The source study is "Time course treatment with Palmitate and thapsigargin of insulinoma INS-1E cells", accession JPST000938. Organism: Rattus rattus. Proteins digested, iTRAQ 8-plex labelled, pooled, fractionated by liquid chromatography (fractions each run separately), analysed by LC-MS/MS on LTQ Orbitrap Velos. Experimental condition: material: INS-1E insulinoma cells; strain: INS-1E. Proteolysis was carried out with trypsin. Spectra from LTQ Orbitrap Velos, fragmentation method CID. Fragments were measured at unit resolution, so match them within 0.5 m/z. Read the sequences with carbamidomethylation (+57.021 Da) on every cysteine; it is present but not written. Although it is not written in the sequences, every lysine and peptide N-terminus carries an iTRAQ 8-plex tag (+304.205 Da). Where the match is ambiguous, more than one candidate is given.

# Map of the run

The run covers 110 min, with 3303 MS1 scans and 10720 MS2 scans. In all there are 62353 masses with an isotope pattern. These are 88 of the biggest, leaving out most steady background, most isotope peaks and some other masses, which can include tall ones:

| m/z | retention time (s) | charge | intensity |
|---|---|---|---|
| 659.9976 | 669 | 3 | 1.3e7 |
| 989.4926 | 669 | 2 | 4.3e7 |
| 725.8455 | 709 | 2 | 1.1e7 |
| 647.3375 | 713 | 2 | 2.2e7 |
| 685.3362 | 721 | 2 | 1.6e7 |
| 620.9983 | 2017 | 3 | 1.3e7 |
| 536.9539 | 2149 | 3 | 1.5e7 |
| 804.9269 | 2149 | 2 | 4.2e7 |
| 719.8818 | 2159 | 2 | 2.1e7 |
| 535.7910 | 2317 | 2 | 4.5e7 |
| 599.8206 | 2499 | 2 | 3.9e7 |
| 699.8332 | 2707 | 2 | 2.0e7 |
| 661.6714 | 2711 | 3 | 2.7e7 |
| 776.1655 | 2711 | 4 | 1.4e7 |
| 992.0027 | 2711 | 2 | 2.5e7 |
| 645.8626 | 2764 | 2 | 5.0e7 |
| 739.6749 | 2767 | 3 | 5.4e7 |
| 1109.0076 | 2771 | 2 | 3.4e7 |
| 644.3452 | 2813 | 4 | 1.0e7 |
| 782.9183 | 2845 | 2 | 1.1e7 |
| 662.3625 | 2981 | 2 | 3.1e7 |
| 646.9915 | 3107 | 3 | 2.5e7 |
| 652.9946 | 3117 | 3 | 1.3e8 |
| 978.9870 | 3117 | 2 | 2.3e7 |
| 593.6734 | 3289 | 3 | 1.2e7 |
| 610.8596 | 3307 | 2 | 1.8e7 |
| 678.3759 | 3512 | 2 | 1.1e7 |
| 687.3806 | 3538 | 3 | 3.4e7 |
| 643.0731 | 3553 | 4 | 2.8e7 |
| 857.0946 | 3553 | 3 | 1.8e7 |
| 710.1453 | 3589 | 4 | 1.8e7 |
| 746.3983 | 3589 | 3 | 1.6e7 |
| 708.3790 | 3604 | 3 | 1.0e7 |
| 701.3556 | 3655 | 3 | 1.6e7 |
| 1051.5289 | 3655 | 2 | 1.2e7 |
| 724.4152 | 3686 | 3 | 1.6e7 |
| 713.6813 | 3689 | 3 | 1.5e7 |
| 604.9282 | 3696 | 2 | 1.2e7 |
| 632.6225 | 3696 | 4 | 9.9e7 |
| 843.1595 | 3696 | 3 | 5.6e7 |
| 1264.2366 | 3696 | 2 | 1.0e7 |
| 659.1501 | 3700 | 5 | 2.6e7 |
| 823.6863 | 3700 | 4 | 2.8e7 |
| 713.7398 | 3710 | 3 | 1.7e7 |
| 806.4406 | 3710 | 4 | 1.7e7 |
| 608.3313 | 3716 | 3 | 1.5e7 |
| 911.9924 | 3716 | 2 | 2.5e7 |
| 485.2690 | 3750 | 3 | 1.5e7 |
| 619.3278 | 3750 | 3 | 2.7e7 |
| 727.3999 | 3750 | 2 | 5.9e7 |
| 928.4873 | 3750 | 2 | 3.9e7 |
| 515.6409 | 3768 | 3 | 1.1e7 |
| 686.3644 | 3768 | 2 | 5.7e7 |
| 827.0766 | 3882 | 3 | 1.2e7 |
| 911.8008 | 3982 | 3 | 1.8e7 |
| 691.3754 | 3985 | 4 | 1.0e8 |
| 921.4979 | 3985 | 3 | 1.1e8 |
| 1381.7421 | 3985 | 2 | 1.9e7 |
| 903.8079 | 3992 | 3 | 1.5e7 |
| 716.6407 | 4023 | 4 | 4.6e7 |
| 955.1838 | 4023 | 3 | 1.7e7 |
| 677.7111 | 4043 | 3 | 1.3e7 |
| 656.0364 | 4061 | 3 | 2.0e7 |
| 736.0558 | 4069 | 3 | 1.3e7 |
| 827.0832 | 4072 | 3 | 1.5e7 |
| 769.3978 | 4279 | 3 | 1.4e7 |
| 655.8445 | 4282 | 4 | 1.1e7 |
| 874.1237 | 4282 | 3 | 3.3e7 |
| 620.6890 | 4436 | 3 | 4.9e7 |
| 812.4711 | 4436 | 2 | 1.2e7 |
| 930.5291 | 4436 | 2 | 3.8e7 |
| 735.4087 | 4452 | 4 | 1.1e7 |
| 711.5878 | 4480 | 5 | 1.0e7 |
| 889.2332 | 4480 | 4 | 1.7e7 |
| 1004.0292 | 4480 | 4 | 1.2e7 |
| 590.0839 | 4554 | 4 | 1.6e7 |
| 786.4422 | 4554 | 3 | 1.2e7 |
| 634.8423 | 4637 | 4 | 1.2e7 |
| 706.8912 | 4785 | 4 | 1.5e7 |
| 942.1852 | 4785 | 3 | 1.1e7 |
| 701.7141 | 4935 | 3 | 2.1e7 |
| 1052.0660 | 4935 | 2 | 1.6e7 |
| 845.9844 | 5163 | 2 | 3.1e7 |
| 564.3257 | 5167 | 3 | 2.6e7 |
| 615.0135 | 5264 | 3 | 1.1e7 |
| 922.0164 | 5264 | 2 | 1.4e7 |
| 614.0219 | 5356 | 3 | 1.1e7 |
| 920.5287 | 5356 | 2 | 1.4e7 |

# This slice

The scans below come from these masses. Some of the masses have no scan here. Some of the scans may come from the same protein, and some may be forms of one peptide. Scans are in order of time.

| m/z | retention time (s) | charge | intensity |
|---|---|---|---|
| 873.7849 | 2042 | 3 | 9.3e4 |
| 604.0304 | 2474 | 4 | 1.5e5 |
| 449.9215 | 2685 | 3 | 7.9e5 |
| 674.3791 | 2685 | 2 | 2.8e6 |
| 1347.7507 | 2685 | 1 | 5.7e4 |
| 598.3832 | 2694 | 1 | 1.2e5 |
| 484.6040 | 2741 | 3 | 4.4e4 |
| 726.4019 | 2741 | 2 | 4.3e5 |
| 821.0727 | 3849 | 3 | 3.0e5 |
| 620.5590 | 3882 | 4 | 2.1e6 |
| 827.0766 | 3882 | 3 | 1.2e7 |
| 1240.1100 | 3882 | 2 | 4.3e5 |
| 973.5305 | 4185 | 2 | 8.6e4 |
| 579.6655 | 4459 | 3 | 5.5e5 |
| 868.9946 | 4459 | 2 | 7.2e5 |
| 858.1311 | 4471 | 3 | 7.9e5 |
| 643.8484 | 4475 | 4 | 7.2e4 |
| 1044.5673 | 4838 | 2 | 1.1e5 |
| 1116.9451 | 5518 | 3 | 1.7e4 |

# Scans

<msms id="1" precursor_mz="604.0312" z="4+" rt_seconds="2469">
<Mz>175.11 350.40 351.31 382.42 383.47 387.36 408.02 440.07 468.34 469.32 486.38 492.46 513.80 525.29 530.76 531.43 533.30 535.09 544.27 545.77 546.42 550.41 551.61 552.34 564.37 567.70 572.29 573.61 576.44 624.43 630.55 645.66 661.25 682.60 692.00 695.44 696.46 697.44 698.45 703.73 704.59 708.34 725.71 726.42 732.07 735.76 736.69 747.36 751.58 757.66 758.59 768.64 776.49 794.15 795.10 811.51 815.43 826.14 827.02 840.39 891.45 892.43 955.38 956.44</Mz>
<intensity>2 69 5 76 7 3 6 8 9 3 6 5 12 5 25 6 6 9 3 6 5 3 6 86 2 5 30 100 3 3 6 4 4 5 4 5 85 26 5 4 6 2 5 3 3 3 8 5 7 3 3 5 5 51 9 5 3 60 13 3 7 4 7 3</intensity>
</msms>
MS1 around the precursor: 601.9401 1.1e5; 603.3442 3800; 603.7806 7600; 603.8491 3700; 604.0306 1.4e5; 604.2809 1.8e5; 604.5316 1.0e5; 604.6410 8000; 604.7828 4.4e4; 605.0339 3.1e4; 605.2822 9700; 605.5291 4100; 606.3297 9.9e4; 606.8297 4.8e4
Fragment assignments:
* 175.11 = y1 +R
* 550.41 = y4 +VM(+15.99)E
* 382.42 = y6++ +GR
* 535.09 = y12+++
* 573.61 = y13+++ +D
* 468.34 = b1 +Y
* 696.46 = b3 +LD
* 811.51 = b4 +D
* 826.14 = b10++
* 440.07 = y7++ or a1
* 469.32 = b1 isotope
* 697.44 = b3 isotope
Suggested sequence: YLDDRYEM(+15.99)EDGRVM(+15.99)ER (prob. 0.65)
Protein: Adenylate cyclase type 9 (Adcy9, M0R5U4, Rattus norvegicus), if the peptide is right

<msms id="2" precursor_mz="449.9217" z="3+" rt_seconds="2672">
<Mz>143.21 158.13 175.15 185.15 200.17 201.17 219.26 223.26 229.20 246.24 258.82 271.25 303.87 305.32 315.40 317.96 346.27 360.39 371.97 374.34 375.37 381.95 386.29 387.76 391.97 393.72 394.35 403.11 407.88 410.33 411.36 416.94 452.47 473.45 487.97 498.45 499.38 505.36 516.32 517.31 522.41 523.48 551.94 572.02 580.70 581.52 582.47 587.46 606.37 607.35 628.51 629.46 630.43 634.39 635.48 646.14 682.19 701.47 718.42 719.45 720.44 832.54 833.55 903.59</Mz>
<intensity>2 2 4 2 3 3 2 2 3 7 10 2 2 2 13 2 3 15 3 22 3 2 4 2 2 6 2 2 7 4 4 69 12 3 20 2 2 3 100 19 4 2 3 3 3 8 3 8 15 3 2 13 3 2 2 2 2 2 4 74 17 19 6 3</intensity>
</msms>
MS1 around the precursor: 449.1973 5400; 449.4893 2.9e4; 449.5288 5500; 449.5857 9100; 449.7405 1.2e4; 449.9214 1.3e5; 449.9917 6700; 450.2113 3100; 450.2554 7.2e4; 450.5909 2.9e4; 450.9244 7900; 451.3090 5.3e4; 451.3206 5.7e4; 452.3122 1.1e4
Fragment assignments:
* 175.15 = y1 +R
* 246.24 = y2 +A
* 374.34 = y3 +Q
* 516.32 = y5 +AA
* 258.82 = y5++
* 629.46 = y6 +L
* 315.40 = y6++
* 371.97 = y7++ +L
* 606.37 = b3 +EGD
* 719.45 = b4 +L
* 360.39 = b4++
* 832.54 = b5 +L
* 416.94 = b5++
* 903.59 = b6 +A
* 452.47 = b6++
* 487.97 = b7++ +A
* 551.94 = b8++ +Q
* 587.46 = b9++ +A
* 229.20 = y2-NH3
* 701.47 = b4-H2O
* 375.37 = y3 isotope
* 517.31 = y5 isotope
* 607.35 = b3 isotope
* 630.43 = y6 isotope
* 720.44 = b4 isotope
* 833.55 = b5 isotope
Suggested sequence: EGDLLAAQAR (prob. 0.99)
Protein: Prelamin-A/C (Lmna, P48679, Rattus norvegicus)

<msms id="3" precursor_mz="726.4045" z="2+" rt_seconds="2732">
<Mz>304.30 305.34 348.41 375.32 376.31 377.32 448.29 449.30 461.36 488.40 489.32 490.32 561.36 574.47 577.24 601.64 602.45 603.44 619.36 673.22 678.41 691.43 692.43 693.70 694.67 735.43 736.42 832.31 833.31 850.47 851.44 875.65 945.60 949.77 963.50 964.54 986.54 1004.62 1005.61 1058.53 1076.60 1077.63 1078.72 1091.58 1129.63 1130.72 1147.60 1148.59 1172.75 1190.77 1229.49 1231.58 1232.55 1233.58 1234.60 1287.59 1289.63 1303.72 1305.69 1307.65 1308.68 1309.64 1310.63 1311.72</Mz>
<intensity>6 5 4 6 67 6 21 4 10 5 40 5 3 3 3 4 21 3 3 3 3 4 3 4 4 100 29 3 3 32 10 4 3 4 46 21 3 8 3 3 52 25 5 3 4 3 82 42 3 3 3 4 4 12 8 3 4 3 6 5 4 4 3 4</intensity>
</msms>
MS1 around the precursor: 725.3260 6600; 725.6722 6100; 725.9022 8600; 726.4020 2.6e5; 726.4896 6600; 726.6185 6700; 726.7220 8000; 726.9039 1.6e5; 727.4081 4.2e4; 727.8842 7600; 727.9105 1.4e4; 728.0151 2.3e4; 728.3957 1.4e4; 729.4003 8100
Fragment assignments:
* 448.29 = y4
* 577.24 = y5 +E
* 678.41 = y6 +T
* 735.43 = y7 +G
* 850.47 = y8 +D
* 963.50 = y9 +I
* 1076.60 = y10 +I
* 376.31 = b1 +A
* 489.32 = b2 +I
* 602.45 = b3 +I
* 875.65 = b6 +DGT
* 1004.62 = b7 +E
* 1091.58 = b8 +S
* 1190.77 = b9 +V
* 833.31 = y8-NH3
* 945.60 = y9-H2O
* 1058.53 = y10-H2O
* 986.54 = b7-H2O
* 1172.75 = b9-H2O
* 348.41 = a1
* 461.36 = a2
* 574.47 = a3
* 377.32 = b1 isotope
* 449.30 = y4 isotope
* 490.32 = b2 isotope
* 603.44 = b3 isotope
* 736.42 = y7 isotope
* 851.44 = y8 isotope
* 964.54 = y9 isotope
* 1005.61 = b7 isotope
* 1077.63 = y10 isotope
Suggested sequence: AIIDGTESVSR (prob. 0.99)
Protein: Receptor-type tyrosine-protein phosphatase zeta (Ptprz1, Q62656, Rattus norvegicus)

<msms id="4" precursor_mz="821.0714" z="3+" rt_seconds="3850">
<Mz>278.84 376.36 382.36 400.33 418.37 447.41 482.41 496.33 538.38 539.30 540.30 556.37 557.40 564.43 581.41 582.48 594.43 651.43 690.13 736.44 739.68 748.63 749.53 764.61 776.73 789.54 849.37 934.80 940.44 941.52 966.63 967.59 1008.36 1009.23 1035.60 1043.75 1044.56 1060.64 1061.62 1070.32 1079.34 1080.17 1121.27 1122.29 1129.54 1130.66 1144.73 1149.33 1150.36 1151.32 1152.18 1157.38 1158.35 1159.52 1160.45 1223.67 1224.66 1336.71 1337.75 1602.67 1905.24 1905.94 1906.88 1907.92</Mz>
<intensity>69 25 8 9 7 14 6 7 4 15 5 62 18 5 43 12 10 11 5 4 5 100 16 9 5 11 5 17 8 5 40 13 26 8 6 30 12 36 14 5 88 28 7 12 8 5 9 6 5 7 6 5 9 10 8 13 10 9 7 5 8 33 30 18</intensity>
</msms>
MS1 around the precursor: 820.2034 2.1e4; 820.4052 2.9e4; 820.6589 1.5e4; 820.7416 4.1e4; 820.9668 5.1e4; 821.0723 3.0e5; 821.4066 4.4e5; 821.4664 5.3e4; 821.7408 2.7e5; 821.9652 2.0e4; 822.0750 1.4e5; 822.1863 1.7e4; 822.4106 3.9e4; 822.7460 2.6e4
Fragment assignments:
* 556.37 = y4
* 278.84 = y4++
* 748.63 = y13++
* 849.37 = y15++ +SD
* 934.80 = y17++ +GI
* 1008.36 = y18++ +F
* 1043.75 = y19++ +A
* 376.36 = b1 +A
* 447.41 = b2 +A
* 594.43 = b3 +F
* 651.43 = b4 +G
* 764.61 = b5 +I
* 966.63 = b7 +SD
* 1035.60 = b8 +S(-18.01)
* 1905.94 = b16
* 538.38 = y4-H2O
* 539.30 = y4-NH3
* 540.30 = y4-NH3 isotope
* 557.40 = y4 isotope
* 967.59 = b7 isotope
* 1906.88 = b16 isotope
Suggested sequence: AAFGISDS(-18.01)YVDGSSFDPQRR (prob. 0.10) / AAFGISDSYVD(-18.01)GSSFDPQRR (prob. 0.10) / AAFGISDSYVDGSSFD(-18.01)PQRR (prob. 0.10)
Protein: Serine/arginine repetitive matrix 2 (Srrm2, A0A8I6A2Y2, Rattus norvegicus), if the peptide is right

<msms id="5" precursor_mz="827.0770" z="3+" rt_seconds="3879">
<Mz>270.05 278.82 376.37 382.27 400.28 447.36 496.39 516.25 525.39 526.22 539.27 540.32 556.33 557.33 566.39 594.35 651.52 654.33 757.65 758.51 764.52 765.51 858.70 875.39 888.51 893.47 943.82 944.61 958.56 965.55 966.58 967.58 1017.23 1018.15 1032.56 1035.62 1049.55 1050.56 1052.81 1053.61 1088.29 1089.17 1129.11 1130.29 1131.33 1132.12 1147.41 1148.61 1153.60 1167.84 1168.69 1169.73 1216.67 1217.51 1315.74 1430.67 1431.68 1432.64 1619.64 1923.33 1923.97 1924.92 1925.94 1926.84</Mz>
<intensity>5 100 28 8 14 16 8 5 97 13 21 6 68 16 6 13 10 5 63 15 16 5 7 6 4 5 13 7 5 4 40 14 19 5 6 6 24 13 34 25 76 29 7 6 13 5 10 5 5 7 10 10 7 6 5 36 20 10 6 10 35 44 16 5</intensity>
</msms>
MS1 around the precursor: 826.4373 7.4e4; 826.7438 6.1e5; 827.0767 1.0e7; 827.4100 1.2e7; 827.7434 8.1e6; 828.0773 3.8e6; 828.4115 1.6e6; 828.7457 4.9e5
Fragment assignments:
* 556.33 = y4
* 278.82 = y4++
* 1049.55 = y9
* 525.39 = y9++
* 757.65 = y13++
* 858.70 = y15++ +SD
* 943.82 = y17++ +GI
* 1017.23 = y18++ +F
* 1052.81 = y19++ +A
* 376.37 = b1 +A
* 447.36 = b2 +A
* 594.35 = b3 +F
* 651.52 = b4 +G
* 764.52 = b5 +I
* 966.58 = b7 +SD
* 1216.67 = b9 +SY
* 1315.74 = b10 +V
* 1430.67 = b11 +D
* 1923.97 = b16
* 539.27 = y4-NH3
* 654.33 = y5-NH3
* 888.51 = y7-NH3
* 1032.56 = y9-NH3
* 1035.62 = b8-H2O
* 566.39 = a3
* 540.32 = y4-NH3 isotope
* 557.33 = y4 isotope
* 765.51 = b5 isotope
* 967.58 = b7 isotope
* 1050.56 = y9 isotope
* 1217.51 = b9 isotope
* 1431.68 = b11 isotope
* 1924.92 = b16 isotope
Suggested sequence: AAFGISDSYVDGSSFDPQRR (prob. 0.99)
Protein: Serine/arginine repetitive matrix 2 (Srrm2, A0A8I6A2Y2, Rattus norvegicus)

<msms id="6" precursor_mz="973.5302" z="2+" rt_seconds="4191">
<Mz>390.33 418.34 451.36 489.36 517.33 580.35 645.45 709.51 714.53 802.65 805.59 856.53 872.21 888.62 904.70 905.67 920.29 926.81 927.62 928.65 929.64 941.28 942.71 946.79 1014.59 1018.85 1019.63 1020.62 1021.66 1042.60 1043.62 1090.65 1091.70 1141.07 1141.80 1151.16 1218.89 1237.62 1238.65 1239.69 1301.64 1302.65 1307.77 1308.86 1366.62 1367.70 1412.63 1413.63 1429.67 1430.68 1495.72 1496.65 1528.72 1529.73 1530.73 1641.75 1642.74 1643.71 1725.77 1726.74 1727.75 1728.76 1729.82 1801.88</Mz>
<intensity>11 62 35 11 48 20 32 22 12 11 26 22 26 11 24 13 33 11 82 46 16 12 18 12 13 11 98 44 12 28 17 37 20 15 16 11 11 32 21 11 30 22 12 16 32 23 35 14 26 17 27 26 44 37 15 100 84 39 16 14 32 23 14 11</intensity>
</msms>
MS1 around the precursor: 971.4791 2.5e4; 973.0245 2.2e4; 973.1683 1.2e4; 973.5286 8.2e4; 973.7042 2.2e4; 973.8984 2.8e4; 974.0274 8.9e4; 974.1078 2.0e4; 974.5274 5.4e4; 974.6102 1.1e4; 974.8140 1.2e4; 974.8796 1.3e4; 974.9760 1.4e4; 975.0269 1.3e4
Fragment assignments:
* 451.36 = y1 +K
* 580.35 = y2 +E
* 709.51 = y3 +E
* 856.53 = y4 +F
* 927.62 = y5 +A
* 1042.60 = y6 +D
* 1301.64 = y8 +CV
* 1429.67 = y9 +Q
* 1528.72 = y10 +V
* 418.34 = b1 +L
* 517.33 = b2 +V
* 645.45 = b3 +Q
* 805.59 = b4 +C
* 1019.63 = b6 +VD
* 1090.65 = b7 +A
* 1237.62 = b8 +F
* 1366.62 = b9 +E
* 1495.72 = b10 +E
* 390.33 = a1
* 489.36 = a2
* 928.65 = y5 isotope
* 1020.62 = b6 isotope
* 1043.62 = y6 isotope
* 1091.70 = b7 isotope
* 1238.65 = b8 isotope
* 1302.65 = y8 isotope
* 1367.70 = b9 isotope
* 1430.68 = y9 isotope
* 1496.65 = b10 isotope
* 1529.73 = y10 isotope
Suggested sequence: LVQCVDAFEEK (prob. 0.99)
Protein: Myosin light chain kinase, smooth muscle (Mylk, D3ZFU9, Rattus norvegicus)

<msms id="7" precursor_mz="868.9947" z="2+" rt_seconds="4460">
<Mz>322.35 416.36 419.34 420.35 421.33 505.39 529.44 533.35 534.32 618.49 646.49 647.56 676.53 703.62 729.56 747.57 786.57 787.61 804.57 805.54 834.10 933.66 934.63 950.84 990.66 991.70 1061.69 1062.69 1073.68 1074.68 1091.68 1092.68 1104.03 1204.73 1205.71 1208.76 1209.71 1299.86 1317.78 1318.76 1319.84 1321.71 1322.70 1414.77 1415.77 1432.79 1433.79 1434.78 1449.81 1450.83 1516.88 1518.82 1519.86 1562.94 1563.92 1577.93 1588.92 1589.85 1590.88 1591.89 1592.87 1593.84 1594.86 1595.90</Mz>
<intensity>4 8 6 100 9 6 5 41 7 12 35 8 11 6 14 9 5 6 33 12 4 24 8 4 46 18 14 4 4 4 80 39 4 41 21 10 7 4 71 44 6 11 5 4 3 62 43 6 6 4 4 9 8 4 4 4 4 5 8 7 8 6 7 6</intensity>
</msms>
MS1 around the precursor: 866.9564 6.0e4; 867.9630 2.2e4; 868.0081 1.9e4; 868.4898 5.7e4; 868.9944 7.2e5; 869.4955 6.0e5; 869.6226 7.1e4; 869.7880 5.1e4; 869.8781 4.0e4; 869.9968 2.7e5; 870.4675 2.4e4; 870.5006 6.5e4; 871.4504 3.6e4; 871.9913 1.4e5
Fragment assignments:
* 416.36 = y3 +QLR
* 529.44 = y4 +I
* 676.53 = y5 +F
* 990.66 = y8 +GEQ
* 1091.68 = y9 +T
* 1204.73 = y10 +L
* 1317.78 = y11 +L
* 420.35 = b1 +D
* 533.35 = b2 +L
* 646.49 = b3 +L
* 747.57 = b4 +T
* 1061.69 = b7 +GEQ
* 1208.76 = b8 +F
* 1321.71 = b9 +I
* 1449.81 = b10 +Q
* 1562.94 = b11 +L
* 1073.68 = y9-H2O
* 1074.68 = y9-NH3
* 1299.86 = y11-H2O
* 729.56 = b4-H2O
* 505.39 = a2
* 618.49 = a3
* 804.57 = y6 or b5
* 933.66 = y7 or b6
* 421.33 = b1 isotope
* 534.32 = b2 isotope
* 647.56 = b3 isotope
* 991.70 = y8 isotope
* 1062.69 = b7 isotope
* 1092.68 = y9 isotope
* 1205.71 = y10 isotope
* 1209.71 = b8 isotope
* 1318.76 = y11 isotope
* 1322.70 = b9 isotope
* 1450.83 = b10 isotope
* 1563.92 = b11 isotope
Suggested sequence: DLLTGEQFIQLR (prob. 0.99)
Protein: Pre-mRNA-processing factor 39 (Prpf39, D4A5S9, Rattus norvegicus)

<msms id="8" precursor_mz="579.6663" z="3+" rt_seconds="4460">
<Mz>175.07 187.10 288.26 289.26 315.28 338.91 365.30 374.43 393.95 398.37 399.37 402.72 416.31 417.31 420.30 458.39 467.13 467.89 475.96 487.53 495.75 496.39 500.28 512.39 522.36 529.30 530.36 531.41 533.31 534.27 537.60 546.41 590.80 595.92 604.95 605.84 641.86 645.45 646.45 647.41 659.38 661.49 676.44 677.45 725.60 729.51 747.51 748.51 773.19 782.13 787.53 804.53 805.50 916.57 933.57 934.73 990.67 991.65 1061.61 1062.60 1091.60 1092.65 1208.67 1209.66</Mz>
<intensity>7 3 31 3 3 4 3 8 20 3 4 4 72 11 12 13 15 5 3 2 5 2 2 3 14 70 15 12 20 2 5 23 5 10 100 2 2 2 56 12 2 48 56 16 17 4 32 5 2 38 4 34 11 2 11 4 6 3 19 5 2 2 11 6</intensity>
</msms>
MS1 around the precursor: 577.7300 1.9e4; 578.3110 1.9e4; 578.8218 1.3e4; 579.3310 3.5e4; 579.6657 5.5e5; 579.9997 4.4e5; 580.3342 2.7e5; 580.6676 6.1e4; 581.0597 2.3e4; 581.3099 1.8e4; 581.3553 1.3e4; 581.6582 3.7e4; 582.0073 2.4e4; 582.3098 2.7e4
The same neutral mass as scan 7, at another charge and at about the same time. Shared peaks include scan 7's b4, b7, b8, y3, y4, y5, y8 and y9.
Fragment assignments:
* 175.07 = y1 +R
* 288.26 = y2 +L
* 416.31 = y3 +Q
* 529.30 = y4 +I
* 676.44 = y5 +F
* 338.91 = y5++
* 990.67 = y8 +GEQ
* 495.75 = y8++
* 1091.60 = y9 +T
* 546.41 = y9++
* 420.30 = b1 +D
* 533.31 = b2 +L
* 646.45 = b3 +L
* 747.51 = b4 +T
* 374.43 = b4++
* 1061.61 = b7 +GEQ
* 1208.67 = b8 +F
* 604.95 = b8++
* 661.49 = b9++ +I
* 725.60 = b10++ +Q
* 782.13 = b11++ +L
* 398.37 = y3-H2O
* 399.37 = y3-NH3
* 512.39 = y4-NH3
* 916.57 = y7-NH3
* 729.51 = b4-H2O
* 522.36 = b7-H2O++
* 595.92 = b8-H2O++
* 458.39 = b6-H2O++ or y7-H2O++
* 467.13 = y7++ or b6++
* 804.53 = y6 or b5
* 933.57 = y7 or b6
* 417.31 = y3 isotope
* 530.36 = y4 isotope
* 534.27 = b2 isotope
* 647.41 = b3 isotope
* 677.45 = y5 isotope
* 748.51 = b4 isotope
* 991.65 = y8 isotope
* 1062.60 = b7 isotope
* 1092.65 = y9 isotope
* 1209.66 = b8 isotope
Suggested sequence: DLLTGEQFIQLR (prob. 0.99)
Protein: Pre-mRNA-processing factor 39 (Prpf39, D4A5S9, Rattus norvegicus)

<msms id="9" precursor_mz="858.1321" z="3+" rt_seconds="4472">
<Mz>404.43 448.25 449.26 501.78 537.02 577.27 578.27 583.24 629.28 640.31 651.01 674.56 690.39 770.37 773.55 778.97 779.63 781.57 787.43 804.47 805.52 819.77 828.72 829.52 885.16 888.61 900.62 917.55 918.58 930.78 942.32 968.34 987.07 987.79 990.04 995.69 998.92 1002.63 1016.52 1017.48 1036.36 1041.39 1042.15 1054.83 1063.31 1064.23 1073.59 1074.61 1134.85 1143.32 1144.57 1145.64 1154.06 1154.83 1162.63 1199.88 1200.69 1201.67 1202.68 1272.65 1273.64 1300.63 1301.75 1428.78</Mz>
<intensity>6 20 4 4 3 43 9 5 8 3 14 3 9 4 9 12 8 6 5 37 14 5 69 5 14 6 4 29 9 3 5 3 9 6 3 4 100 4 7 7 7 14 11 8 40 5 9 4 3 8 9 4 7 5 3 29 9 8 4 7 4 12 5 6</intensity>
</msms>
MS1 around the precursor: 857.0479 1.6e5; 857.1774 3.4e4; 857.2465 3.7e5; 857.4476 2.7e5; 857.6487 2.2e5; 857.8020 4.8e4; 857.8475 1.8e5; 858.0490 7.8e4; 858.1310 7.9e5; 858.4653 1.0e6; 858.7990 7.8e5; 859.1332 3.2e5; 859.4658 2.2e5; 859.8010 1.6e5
Fragment assignments:
* 448.25 = y3 +CLR
* 577.27 = y4 +E
* 690.39 = y5 +I
* 804.47 = y6 +N
* 917.55 = y7 +L
* 1016.52 = y8 +V
* 1144.57 = y9 +Q
* 1272.65 = y10 +Q
* 404.43 = b1 +V
* 674.56 = b4 +AAQ
* 773.55 = b5 +V
* 888.61 = b6 +D
* 1002.63 = b8 +GG
* 1073.59 = b9 +A
* 1300.63 = b11 +QV
* 651.01 = b11++
* 1428.78 = b12 +Q
* 778.97 = b13++ +Q
* 828.72 = b14++ +V
* 885.16 = b15++ +L
* 998.92 = b17++ +NI
* 1063.31 = b18++ +E
* 1143.32 = b19++ +C
* 1199.88 = b20++ +L
* 787.43 = y6-NH3
* 449.26 = y3 isotope
* 578.27 = y4 isotope
* 805.52 = y6 isotope
* 918.58 = y7 isotope
* 1074.61 = b9 isotope
* 1145.64 = y9 isotope
* 1273.64 = y10 isotope
* 1301.75 = b11 isotope
Suggested sequence: VAAQVDGGAQVQQVLNIECLR (prob. 0.99)
Protein: AP-2 complex subunit alpha (Ap2a1, A0A8I6A4J2, Rattus norvegicus)

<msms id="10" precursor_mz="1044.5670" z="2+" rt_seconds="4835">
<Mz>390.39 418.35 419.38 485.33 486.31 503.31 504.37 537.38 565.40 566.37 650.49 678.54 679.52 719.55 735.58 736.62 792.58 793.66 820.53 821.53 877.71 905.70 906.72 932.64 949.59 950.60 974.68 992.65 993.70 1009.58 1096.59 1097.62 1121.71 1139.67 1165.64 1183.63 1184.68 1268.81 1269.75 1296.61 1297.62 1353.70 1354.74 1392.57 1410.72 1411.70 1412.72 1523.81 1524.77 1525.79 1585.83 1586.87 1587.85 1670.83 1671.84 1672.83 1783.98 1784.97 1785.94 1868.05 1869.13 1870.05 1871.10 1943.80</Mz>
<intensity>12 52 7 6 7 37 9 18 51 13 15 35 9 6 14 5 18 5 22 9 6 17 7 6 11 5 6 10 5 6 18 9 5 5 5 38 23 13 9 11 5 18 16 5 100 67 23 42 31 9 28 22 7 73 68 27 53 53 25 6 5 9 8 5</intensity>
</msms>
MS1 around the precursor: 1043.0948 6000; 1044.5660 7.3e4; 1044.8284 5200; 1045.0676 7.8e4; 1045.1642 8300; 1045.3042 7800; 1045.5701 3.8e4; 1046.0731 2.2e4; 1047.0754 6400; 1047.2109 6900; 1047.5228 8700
Fragment assignments:
* 1009.58 = y6
* 1096.59 = y7 +S
* 1183.63 = y8 +S
* 1296.61 = y9 +I
* 1523.81 = y11 +NL
* 565.40 = b2 +ME
* 792.58 = b4 +NL
* 905.70 = b5 +I
* 992.65 = b6 +S
* 1165.64 = y8-H2O
* 974.68 = b6-H2O
* 537.38 = a2
* 877.71 = a5
* 566.37 = b2 isotope
* 793.66 = b4 isotope
* 906.72 = b5 isotope
* 993.70 = b6 isotope
* 1097.62 = y7 isotope
* 1184.68 = y8 isotope
* 1297.62 = y9 isotope
Suggested sequence: MENLISSSQETIK (prob. 0.55)
Protein: Inhibitory synaptic factor 2A (Insyn2a, A0ABK0LF46, Rattus norvegicus), if the peptide is right

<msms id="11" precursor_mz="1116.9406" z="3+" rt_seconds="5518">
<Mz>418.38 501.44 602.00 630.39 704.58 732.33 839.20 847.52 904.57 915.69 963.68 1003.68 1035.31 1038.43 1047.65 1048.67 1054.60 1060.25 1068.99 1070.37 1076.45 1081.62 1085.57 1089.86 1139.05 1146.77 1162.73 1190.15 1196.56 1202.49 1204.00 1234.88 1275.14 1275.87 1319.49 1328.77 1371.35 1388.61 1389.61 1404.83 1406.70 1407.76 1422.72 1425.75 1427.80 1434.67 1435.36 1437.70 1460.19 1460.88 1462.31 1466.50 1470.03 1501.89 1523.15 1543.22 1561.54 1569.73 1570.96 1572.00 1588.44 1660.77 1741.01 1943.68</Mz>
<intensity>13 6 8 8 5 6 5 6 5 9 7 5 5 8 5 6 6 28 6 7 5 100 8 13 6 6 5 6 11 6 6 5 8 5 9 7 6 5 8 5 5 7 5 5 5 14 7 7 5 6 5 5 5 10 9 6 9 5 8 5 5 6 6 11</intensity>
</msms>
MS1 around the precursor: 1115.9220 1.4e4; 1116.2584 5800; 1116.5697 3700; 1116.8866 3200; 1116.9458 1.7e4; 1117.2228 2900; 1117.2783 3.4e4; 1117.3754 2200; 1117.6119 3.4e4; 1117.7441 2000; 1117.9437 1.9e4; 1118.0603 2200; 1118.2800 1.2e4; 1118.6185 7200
Fragment assignments:
* 1196.56 = y13
* 1406.70 = y15 +PL
* 732.33 = b5
* 1089.86 = b8 +PFL
* 1202.49 = b9 +L
* 915.69 = b15++
* 1501.89 = y16-H2O
Suggested sequence: GPDASPFLLGLLTNELPLSGPPAGATQPSAR (prob. 0.60)
Protein: Iron-sulfur cluster assembly factor IBA57, mitochondrial (Iba57, D4ADG2, Rattus norvegicus), if the peptide is right

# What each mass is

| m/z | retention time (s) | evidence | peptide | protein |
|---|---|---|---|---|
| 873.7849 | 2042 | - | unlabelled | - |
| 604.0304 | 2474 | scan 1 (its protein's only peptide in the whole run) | YLDDRYEM(+15.99)EDGRVM(+15.99)ER (uncertain) | Adcy9, if the peptide is right (rests on one peptide) |
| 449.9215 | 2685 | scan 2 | EGDLLAAQAR | Lmna |
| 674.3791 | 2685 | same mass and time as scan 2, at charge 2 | EGDLLAAQAR | Lmna |
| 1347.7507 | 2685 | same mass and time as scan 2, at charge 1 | EGDLLAAQAR | Lmna |
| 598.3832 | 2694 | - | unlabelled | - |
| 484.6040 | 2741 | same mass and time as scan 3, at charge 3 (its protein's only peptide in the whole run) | AIIDGTESVSR | Ptprz1 (rests on one peptide) |
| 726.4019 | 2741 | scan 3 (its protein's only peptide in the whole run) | AIIDGTESVSR | Ptprz1 (rests on one peptide) |
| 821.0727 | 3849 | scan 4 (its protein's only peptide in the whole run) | AAFGISDS(-18.01)YVDGSSFDPQRR (only a guess) | Srrm2, if the peptide is right (rests on one peptide) |
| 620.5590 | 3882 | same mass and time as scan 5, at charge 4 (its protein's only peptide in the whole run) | AAFGISDSYVDGSSFDPQRR | Srrm2 (rests on one peptide) |
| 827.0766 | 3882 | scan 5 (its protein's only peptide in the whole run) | AAFGISDSYVDGSSFDPQRR | Srrm2 (rests on one peptide) |
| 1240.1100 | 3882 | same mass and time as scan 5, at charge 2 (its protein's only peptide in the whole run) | AAFGISDSYVDGSSFDPQRR | Srrm2 (rests on one peptide) |
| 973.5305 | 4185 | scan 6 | LVQCVDAFEEK | Mylk |
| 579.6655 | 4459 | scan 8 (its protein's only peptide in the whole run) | DLLTGEQFIQLR | Prpf39 (rests on one peptide) |
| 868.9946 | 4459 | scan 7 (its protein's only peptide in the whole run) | DLLTGEQFIQLR | Prpf39 (rests on one peptide) |
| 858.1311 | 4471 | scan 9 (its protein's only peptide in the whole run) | VAAQVDGGAQVQQVLNIECLR | Ap2a1 (rests on one peptide) |
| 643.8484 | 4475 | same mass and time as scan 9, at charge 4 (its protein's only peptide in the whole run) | VAAQVDGGAQVQQVLNIECLR | Ap2a1 (rests on one peptide) |
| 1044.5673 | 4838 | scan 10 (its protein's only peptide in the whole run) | MENLISSSQETIK (uncertain) | Insyn2a, if the peptide is right (rests on one peptide) |
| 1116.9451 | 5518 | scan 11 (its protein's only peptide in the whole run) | GPDASPFLLGLLTNELPLSGPPAGATQPSAR (uncertain) | Iba57, if the peptide is right (rests on one peptide) |